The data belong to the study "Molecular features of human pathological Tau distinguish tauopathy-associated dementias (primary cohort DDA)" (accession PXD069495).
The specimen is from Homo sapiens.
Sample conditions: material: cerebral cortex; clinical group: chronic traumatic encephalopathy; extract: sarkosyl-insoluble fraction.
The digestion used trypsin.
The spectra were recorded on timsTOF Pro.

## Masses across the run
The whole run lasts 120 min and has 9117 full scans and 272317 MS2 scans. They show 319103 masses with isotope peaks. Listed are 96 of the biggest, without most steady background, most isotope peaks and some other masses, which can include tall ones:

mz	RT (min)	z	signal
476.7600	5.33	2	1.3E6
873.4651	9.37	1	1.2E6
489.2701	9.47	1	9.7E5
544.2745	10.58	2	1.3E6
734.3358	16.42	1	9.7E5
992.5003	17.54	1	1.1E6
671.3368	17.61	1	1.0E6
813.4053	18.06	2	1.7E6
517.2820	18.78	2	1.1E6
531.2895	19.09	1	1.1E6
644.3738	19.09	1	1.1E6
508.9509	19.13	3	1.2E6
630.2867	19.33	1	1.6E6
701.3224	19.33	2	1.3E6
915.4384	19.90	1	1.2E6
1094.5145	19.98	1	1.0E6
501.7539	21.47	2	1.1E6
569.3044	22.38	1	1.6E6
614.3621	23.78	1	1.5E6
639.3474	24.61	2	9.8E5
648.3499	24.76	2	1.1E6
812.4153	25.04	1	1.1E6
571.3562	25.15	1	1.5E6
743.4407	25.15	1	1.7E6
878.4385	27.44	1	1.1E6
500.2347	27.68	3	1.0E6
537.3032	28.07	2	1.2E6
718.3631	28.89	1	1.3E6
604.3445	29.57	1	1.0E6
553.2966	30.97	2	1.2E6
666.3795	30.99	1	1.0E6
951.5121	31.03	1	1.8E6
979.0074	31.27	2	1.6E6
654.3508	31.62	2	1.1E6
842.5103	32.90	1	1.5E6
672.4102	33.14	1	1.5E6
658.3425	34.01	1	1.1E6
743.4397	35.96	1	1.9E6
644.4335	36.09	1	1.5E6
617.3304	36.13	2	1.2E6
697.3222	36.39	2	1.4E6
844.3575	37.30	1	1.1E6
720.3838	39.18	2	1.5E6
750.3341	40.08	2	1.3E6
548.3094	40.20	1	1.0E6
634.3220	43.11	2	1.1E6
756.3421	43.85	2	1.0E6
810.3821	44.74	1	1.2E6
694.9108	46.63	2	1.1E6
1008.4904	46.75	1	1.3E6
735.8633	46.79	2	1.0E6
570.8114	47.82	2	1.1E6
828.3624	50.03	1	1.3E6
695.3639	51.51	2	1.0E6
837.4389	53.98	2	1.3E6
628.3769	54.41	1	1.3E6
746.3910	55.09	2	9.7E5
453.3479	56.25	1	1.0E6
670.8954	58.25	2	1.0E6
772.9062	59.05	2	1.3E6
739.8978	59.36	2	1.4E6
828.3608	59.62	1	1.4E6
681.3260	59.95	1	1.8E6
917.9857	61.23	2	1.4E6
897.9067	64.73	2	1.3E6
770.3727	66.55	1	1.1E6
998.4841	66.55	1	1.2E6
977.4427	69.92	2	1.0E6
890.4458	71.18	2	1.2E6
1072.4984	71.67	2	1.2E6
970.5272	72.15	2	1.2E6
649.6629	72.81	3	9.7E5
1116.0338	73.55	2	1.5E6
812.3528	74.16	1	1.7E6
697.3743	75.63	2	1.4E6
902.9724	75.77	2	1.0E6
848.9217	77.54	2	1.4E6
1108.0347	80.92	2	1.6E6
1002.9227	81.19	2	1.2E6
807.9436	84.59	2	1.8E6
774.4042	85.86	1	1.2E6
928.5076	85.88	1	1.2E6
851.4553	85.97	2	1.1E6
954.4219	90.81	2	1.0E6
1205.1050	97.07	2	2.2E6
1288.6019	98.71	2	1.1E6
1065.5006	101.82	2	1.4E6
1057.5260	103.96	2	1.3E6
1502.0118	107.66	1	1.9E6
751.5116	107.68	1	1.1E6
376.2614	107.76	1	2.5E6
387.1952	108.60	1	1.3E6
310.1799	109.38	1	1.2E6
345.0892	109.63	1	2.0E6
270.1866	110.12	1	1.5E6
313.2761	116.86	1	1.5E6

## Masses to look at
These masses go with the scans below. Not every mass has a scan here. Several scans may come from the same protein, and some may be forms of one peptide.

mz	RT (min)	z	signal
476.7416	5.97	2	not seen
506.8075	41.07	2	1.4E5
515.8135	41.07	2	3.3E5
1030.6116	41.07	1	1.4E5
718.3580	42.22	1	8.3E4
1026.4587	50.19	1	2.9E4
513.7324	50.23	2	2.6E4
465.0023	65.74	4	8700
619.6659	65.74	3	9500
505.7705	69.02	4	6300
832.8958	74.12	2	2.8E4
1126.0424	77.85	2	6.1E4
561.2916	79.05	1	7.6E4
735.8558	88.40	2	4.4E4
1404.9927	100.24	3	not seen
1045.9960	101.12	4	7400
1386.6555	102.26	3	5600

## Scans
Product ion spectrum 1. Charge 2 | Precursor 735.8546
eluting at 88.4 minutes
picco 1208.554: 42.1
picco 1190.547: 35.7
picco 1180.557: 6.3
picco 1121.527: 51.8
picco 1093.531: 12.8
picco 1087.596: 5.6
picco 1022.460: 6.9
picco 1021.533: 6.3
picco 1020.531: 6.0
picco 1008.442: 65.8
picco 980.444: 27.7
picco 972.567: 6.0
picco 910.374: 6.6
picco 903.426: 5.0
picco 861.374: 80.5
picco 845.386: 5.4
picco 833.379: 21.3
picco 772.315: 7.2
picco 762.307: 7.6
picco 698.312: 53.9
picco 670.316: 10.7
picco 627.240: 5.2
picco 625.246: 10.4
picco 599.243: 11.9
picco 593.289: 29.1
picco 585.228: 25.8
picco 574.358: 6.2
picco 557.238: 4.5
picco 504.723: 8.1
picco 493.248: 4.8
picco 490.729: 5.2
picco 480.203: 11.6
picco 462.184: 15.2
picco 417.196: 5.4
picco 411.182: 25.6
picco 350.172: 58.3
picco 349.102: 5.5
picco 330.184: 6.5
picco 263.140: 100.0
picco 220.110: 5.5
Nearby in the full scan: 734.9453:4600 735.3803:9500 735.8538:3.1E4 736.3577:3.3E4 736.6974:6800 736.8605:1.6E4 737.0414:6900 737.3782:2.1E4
Assignment: VHC[Propionamide]C[Propionamide]LYFISPF 0.99
Source protein: Septin-5 (SEPTIN5, Q99719) (or a close relative)
Fragment annotation:
263.140 → y2
350.172 → y3
411.182 → b3
585.228 → b4
698.312 → b5
861.374 → b6
1008.442 → b7
504.723 → b7²⁺
1121.527 → b8
1208.554 → b9
1190.547 → b9-H2O
670.316 → a5
833.379 → a6
980.444 → a7
1093.531 → a8
1180.557 → a9
349.102 → int. C[Propionamide]C[Propionamide]
462.184 → int. C[Propionamide]C[Propionamide]L
599.243 → int. HC[Propionamide]C[Propionamide]L
625.246 → int. C[Propionamide]C[Propionamide]LY

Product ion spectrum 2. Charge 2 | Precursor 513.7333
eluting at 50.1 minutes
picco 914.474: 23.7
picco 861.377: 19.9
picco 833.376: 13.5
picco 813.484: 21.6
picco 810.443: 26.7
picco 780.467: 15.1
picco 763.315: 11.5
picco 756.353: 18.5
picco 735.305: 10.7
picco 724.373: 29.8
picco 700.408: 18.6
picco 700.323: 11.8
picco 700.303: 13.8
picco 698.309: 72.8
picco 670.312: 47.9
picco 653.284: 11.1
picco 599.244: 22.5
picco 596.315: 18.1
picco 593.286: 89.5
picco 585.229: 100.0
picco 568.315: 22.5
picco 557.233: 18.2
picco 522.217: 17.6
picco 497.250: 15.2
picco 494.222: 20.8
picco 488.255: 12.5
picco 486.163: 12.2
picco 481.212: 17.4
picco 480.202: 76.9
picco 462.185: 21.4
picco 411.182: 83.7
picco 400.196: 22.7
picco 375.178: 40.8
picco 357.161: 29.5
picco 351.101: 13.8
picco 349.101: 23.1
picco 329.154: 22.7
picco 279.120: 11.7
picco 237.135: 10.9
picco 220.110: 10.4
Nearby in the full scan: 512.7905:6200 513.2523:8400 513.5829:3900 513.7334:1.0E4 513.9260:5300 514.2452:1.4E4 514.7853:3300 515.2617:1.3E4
Relative to scan 1, the neutral mass is about 444.24 Da lighter. Recurring here: scan 1's b3, b4, b5 and b6.
Assignment: VHC[Propionamide]C[Propionamide]LYF 0.95
Source protein: Septin-5 (SEPTIN5, Q99719) (or a close relative)
Fragment annotation:
329.154 → y2
237.135 → b2
411.182 → b3
585.229 → b4
698.309 → b5
861.377 → b6
557.233 → a4
462.185 → int. C[Propionamide]C[Propionamide]L
486.163 → int. HC[Propionamide]C[Propionamide]
599.244 → int. HC[Propionamide]C[Propionamide]L

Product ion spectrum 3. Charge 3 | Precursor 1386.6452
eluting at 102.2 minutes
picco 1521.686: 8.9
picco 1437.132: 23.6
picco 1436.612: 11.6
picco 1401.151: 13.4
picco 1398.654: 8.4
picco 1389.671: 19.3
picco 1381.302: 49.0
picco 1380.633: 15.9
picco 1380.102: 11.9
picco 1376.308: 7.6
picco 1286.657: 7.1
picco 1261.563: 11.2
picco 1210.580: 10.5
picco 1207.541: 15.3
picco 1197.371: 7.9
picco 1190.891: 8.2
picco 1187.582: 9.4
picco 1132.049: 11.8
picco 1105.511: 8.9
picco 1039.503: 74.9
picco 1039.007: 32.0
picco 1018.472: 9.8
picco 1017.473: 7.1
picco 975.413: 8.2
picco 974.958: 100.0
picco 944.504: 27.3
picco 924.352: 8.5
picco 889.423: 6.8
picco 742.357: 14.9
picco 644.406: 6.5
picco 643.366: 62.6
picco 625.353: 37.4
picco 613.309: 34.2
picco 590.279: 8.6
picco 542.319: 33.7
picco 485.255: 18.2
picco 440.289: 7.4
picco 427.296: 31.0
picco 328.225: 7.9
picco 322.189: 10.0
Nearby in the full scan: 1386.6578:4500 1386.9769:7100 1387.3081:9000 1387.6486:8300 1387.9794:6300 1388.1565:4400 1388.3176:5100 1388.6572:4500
Assignment: LTIVDTPGFGDAVNNTEC[Trioxidation]WKPITDYVDQQFEQYFR 0.90
Source protein: Septin-5 (SEPTIN5, Q99719)
Fragment annotation:
322.189 → y2
485.255 → y3
613.309 → y4
742.357 → y5
889.423 → y6
1017.473 → y7
974.958 → y15²⁺
1039.007 → y16²⁺
1132.049 → y17²⁺
1207.541 → y18²⁺
1436.612 → y22²⁺
1521.686 → y24²⁺
328.225 → b3
427.296 → b4
542.319 → b5
643.366 → b6
944.504 → b9
1187.582 → b12
1286.657 → b13
1105.511 → b20²⁺
1210.580 → b22²⁺
625.353 → b6-H2O
1380.633 → precursor-H2O³⁺
440.289 → int. KPIT
590.279 → int. PITDY
1039.503 → y16²⁺+i

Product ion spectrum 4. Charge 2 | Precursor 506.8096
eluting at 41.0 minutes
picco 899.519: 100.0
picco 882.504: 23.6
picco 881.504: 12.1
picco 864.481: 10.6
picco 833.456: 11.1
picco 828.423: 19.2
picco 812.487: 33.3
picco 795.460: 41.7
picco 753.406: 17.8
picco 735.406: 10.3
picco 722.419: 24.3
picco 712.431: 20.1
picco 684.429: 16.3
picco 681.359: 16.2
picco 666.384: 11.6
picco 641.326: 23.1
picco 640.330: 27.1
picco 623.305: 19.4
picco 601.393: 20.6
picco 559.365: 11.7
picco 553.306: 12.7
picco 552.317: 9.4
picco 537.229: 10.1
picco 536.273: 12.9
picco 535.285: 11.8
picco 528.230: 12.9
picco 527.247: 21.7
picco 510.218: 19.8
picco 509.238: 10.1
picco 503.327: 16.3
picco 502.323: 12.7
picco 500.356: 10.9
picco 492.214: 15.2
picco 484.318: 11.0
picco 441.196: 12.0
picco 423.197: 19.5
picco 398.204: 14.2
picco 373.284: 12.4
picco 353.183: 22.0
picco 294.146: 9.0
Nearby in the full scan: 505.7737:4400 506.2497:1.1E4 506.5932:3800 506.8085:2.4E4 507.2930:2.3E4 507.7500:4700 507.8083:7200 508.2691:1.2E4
Assignment: ISQT[Dehydrated]VEILK 0.90
Source protein: Septin-5 (SEPTIN5, Q99719)
Fragment annotation:
373.284 → y3
502.323 → y4
601.393 → y5
684.429 → y6
812.487 → y7
899.519 → y8
640.330 → b6
484.318 → y4-H2O
795.460 → y7-NH3
881.504 → y8-H2O
623.305 → b6-NH3
735.406 → b7-H2O
398.204 → int. SQT[Dehydrated]V

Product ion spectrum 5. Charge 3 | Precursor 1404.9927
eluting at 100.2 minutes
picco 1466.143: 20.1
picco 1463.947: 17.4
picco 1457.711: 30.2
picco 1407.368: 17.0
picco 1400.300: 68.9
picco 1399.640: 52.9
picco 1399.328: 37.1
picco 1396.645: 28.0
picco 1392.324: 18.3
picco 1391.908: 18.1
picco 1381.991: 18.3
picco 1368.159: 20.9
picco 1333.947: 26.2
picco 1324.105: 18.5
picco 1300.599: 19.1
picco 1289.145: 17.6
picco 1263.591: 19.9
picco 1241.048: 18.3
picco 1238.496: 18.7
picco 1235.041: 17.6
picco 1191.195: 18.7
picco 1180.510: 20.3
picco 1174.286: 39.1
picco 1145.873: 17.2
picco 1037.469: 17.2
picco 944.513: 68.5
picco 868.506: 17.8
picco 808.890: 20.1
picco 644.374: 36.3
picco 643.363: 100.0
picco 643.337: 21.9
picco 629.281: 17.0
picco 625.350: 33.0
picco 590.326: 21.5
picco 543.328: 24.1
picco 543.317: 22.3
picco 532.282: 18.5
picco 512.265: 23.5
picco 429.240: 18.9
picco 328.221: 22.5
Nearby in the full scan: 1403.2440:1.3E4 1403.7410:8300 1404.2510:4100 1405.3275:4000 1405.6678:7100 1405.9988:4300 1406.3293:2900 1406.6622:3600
Assignment: unidentified

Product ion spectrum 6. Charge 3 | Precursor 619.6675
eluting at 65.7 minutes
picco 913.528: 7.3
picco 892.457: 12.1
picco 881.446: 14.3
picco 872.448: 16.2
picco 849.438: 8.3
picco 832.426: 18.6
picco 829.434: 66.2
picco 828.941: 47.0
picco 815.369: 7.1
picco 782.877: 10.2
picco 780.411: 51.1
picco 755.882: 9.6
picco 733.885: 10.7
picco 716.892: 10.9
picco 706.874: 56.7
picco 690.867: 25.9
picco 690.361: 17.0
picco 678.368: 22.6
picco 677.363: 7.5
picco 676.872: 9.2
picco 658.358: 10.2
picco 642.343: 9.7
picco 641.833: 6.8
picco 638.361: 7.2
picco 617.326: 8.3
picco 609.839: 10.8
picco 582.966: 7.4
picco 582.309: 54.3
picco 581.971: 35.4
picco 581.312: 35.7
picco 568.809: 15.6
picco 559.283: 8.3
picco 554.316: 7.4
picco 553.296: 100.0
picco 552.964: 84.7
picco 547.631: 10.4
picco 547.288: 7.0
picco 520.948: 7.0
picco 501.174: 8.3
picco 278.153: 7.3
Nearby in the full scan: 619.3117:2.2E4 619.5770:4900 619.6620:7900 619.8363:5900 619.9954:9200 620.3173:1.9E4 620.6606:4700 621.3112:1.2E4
Assignment: ISPFGHGLRPVDVGFMK 0.99
Source protein: Septin-5 (SEPTIN5, Q99719)
Fragment annotation:
278.153 → y2
581.312 → y5
892.457 → y8
609.839 → y11²⁺
678.368 → y12²⁺
706.874 → y13²⁺
780.411 → y14²⁺
828.941 → y15²⁺
552.964 → y15³⁺
872.448 → y16²⁺
581.971 → y16³⁺
716.892 → b14²⁺
553.296 → y15³⁺+i
582.309 → y16³⁺+i

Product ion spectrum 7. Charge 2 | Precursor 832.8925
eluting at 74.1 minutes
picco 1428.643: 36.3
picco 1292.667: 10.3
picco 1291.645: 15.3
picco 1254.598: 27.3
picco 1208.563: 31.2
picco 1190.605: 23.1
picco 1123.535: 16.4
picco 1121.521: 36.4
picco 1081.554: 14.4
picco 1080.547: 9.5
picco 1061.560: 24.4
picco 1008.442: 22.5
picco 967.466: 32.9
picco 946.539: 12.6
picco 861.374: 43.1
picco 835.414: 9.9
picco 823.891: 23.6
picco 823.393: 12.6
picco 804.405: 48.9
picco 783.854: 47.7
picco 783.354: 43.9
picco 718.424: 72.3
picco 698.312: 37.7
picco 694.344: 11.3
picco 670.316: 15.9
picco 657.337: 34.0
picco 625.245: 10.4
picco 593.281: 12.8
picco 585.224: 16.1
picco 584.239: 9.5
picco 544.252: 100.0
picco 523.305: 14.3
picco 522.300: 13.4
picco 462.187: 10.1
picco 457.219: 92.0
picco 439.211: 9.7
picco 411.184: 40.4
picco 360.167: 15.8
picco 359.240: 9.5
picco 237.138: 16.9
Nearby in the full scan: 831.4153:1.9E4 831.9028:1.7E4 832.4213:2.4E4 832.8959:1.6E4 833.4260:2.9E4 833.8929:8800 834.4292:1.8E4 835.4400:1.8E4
Compared with scan 1, this peptide measures about 194.08 Da heavier. Shared peaks include that scan's b3, b4, b5, b6, b7, b8 and b9. Moved by the same mass: that scan's y2 to 457.219 (y4 here), y3 to 544.252 (y5 here).
Assignment: VHC[Propionamide]C[Propionamide]LYFISPFGH 0.99
Source protein: Septin-5 (SEPTIN5, Q99719) (or a close relative)
Fragment annotation:
360.167 → y3
457.219 → y4
544.252 → y5
657.337 → y6
804.405 → y7
967.466 → y8
1080.547 → y9
1254.598 → y10
1428.643 → y11
783.354 → y12²⁺
237.138 → b2
411.184 → b3
585.224 → b4
698.312 → b5
861.374 → b6
1008.442 → b7
1121.521 → b8
1208.563 → b9
439.211 → y4-H2O
670.316 → a5
823.891 → precursor-H2O²⁺
462.187 → int. C[Propionamide]C[Propionamide]L
625.245 → int. C[Propionamide]C[Propionamide]LY
783.854 → y12²⁺+i

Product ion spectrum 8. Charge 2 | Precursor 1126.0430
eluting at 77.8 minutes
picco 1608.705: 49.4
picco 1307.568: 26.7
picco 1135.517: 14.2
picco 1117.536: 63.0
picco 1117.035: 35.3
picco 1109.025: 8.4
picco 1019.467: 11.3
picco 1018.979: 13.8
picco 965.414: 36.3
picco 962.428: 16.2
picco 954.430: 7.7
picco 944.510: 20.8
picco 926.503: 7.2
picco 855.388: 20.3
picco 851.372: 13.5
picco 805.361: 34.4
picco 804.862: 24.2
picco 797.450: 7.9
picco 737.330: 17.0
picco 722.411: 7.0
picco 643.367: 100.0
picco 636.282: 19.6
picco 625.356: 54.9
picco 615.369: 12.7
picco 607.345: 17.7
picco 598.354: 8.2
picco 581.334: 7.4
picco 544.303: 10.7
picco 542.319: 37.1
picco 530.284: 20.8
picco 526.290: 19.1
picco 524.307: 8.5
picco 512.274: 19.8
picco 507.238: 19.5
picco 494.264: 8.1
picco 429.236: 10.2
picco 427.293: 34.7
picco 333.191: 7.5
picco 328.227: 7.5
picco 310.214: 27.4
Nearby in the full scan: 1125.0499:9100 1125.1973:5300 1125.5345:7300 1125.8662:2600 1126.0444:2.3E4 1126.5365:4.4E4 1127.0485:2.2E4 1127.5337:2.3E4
Relative to scan 3, the neutral mass is about 1906.84 Da lighter. Recurring here: scan 3's b3, b4, b5, b6 and b9.
Assignment: LTIVDTPGFGDAVNNTEC[Propionamide]WK 0.99
Source protein: Septin-5 (SEPTIN5, Q99719) (or a close relative)
Fragment annotation:
333.191 → y2
507.238 → y3
636.282 → y4
737.330 → y5
851.372 → y6
965.414 → y7
1135.517 → y9
1307.568 → y11
1608.705 → y14
804.862 → y14²⁺
855.388 → y15²⁺
962.428 → y17²⁺
1018.979 → y18²⁺
328.227 → b3
427.293 → b4
542.319 → b5
643.367 → b6
797.450 → b8
944.510 → b9
310.214 → b3-H2O
524.307 → b5-H2O
625.356 → b6-H2O
722.411 → b7-H2O
926.503 → b9-H2O
615.369 → a6
1117.035 → precursor-H2O²⁺
1117.536 → precursor-NH3²⁺
429.236 → int. TIVD
805.361 → y14²⁺+i

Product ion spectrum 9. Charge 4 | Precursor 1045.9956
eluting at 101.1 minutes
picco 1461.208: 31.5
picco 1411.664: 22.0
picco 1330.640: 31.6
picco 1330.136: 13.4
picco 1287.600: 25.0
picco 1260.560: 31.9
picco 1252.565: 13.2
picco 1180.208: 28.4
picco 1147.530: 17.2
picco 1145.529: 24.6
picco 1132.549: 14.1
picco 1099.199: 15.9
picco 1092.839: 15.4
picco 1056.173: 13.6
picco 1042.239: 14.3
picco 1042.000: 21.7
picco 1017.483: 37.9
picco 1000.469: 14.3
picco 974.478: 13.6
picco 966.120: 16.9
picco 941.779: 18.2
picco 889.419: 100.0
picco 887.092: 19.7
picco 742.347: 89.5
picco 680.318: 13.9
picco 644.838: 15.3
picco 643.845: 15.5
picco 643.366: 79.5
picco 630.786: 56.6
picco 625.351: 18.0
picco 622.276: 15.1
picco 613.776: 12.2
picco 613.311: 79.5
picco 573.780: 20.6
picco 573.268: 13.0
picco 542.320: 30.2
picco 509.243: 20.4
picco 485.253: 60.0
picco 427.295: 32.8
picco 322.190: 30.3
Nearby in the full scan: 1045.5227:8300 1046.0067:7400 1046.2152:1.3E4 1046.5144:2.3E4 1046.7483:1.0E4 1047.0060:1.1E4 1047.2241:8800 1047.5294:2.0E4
Against scan 3, the neutral mass is about 23.04 Da heavier. Shared peaks include scan 3's b5, b6, y2, y3, y4, y5, y6 and y7.
Assignment: LTIVDTPGFGDAVNNTEC[Propionamide]WKPITDYVDQQFEQYFR 0.90
Source protein: Septin-5 (SEPTIN5, Q99719)
Fragment annotation:
322.190 → y2
485.253 → y3
613.311 → y4
742.347 → y5
889.419 → y6
1017.483 → y7
509.243 → y7²⁺
1145.529 → y8
573.268 → y8²⁺
1260.560 → y9
630.786 → y9²⁺
680.318 → y10²⁺
1180.208 → y29³⁺
427.295 → b4
542.320 → b5
643.366 → b6
1330.136 → b24²⁺
1411.664 → b25²⁺
1461.208 → b26²⁺
1000.469 → y7-NH3
622.276 → y9-NH3²⁺
625.351 → b6-H2O
1330.640 → b24²⁺+i

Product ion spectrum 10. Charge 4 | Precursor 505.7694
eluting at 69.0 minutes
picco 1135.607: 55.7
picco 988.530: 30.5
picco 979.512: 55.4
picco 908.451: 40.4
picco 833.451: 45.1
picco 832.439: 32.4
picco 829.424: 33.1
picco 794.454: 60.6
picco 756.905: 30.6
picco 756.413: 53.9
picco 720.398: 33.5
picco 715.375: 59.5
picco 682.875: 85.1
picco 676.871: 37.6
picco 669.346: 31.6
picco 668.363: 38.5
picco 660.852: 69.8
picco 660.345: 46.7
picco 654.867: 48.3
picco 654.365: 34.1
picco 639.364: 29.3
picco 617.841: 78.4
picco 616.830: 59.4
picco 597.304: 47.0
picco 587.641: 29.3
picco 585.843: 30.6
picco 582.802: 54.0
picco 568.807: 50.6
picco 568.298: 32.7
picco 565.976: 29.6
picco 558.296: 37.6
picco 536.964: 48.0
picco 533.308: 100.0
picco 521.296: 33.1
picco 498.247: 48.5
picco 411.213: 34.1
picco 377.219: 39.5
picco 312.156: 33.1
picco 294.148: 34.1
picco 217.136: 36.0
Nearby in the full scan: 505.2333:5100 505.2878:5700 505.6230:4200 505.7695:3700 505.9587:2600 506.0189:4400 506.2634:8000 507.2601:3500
Assignment: FISPFGHGLRPVDVGFM[Oxidation]K 0.90
Source protein: Septin-5 (SEPTIN5, Q99719)
Fragment annotation:
294.148 → y2
498.247 → y4
597.304 → y5
908.451 → y8
617.841 → y11²⁺
558.296 → y15³⁺
654.867 → b12²⁺
377.219 → y3-CH4SO
533.308 → y5-CH4SO

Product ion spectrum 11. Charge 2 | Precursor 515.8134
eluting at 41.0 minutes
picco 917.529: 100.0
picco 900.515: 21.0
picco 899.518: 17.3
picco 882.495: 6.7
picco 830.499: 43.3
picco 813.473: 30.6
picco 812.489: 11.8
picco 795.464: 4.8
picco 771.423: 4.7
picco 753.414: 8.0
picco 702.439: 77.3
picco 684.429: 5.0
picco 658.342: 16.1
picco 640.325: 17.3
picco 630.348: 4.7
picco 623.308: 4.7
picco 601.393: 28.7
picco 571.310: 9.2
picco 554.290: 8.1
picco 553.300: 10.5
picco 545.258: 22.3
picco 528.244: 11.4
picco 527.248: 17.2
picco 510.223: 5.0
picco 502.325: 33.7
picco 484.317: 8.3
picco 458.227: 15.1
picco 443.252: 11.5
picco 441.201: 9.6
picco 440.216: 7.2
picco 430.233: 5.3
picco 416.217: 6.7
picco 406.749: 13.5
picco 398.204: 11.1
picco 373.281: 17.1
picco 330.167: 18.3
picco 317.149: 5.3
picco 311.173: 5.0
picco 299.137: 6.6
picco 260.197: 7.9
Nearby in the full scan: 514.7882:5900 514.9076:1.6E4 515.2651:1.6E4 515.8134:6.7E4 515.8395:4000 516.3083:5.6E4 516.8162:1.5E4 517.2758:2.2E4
Against scan 4, the neutral mass is about 18.01 Da heavier. Recurring here: that scan's y3, y4 and y5. Moved by the same mass: that scan's b6 to 658.342, y6 to 702.439, y7 to 830.499, y8 to 917.529.
Assignment: ISQTVEILK 0.99
Source protein: Septin-5 (SEPTIN5, Q99719)
Fragment annotation:
260.197 → y2
373.281 → y3
502.325 → y4
601.393 → y5
702.439 → y6
830.499 → y7
917.529 → y8
430.233 → b4
658.342 → b6
771.423 → b7
484.317 → y4-H2O
684.429 → y6-H2O
812.489 → y7-H2O
813.473 → y7-NH3
406.749 → y7-H2O²⁺
899.518 → y8-H2O
311.173 → b3-H2O
640.325 → b6-H2O
753.414 → b7-H2O
630.348 → a6
330.167 → int. TVE
416.217 → int. SQTV
443.252 → int. TVEI
458.227 → int. QTVE

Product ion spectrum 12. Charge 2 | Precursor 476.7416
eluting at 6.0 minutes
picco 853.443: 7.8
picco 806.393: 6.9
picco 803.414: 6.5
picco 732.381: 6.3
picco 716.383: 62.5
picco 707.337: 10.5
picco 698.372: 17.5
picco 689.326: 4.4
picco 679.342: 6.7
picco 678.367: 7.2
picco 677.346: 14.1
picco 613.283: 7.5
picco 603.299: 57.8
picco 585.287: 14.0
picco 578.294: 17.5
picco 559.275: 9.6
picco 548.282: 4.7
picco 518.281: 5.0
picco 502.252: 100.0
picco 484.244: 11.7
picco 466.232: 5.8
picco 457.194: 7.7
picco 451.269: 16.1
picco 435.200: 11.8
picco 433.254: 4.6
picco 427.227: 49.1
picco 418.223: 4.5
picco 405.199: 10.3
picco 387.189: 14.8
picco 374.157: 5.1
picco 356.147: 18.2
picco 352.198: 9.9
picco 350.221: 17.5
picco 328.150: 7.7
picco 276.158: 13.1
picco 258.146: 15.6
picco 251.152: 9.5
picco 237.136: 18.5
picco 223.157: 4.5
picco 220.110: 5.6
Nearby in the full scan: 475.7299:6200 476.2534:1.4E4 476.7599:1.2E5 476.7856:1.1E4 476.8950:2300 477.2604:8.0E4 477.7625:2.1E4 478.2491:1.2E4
Assignment: HT[Dehydrated]VDIEEK 0.35; else something else 0.65
Source protein: Septin-5 (SEPTIN5, Q99719), if the peptide is right
Fragment annotation:
276.158 → y2
405.199 → y3
518.281 → y4
732.381 → y6
435.200 → b4
548.282 → b5
258.146 → y2-H2O
387.189 → y3-H2O

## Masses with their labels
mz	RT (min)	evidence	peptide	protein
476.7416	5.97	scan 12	HT[Dehydrated]VDIEEK (only a guess)	SEPTIN5, if the peptide is right
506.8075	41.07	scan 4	ISQT[Dehydrated]VEILK	SEPTIN5
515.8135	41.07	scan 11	ISQTVEILK	SEPTIN5
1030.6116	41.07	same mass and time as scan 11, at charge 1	ISQTVEILK	SEPTIN5
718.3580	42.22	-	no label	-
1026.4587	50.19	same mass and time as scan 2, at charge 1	VHC[Propionamide]C[Propionamide]LYF	SEPTIN5 (or a close relative)
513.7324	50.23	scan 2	VHC[Propionamide]C[Propionamide]LYF	SEPTIN5 (or a close relative)
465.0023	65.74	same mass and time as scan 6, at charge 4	ISPFGHGLRPVDVGFMK	SEPTIN5
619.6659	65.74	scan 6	ISPFGHGLRPVDVGFMK	SEPTIN5
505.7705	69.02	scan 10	FISPFGHGLRPVDVGFM[Oxidation]K	SEPTIN5
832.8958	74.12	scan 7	VHC[Propionamide]C[Propionamide]LYFISPFGH	SEPTIN5 (or a close relative)
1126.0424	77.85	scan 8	LTIVDTPGFGDAVNNTEC[Propionamide]WK	SEPTIN5 (or a close relative)
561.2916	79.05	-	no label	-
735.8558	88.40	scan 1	VHC[Propionamide]C[Propionamide]LYFISPF	SEPTIN5 (or a close relative)
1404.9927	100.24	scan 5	no label	-
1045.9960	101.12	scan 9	LTIVDTPGFGDAVNNTEC[Propionamide]WKPITDYVDQQFEQYFR	SEPTIN5
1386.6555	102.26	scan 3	LTIVDTPGFGDAVNNTEC[Trioxidation]WKPITDYVDQQFEQYFR	SEPTIN5

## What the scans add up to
- Scans 1, 2, 3, 4, 6, 7, 8, 9, 10 and 11: 8 peptides of Septin-5 (SEPTIN5, Q99719). These scans cover residues 82-90, 104-138 and 153-176 of its 369 residues. 4 of the peptides could also come from a close relative. Scan 12 may belong here too.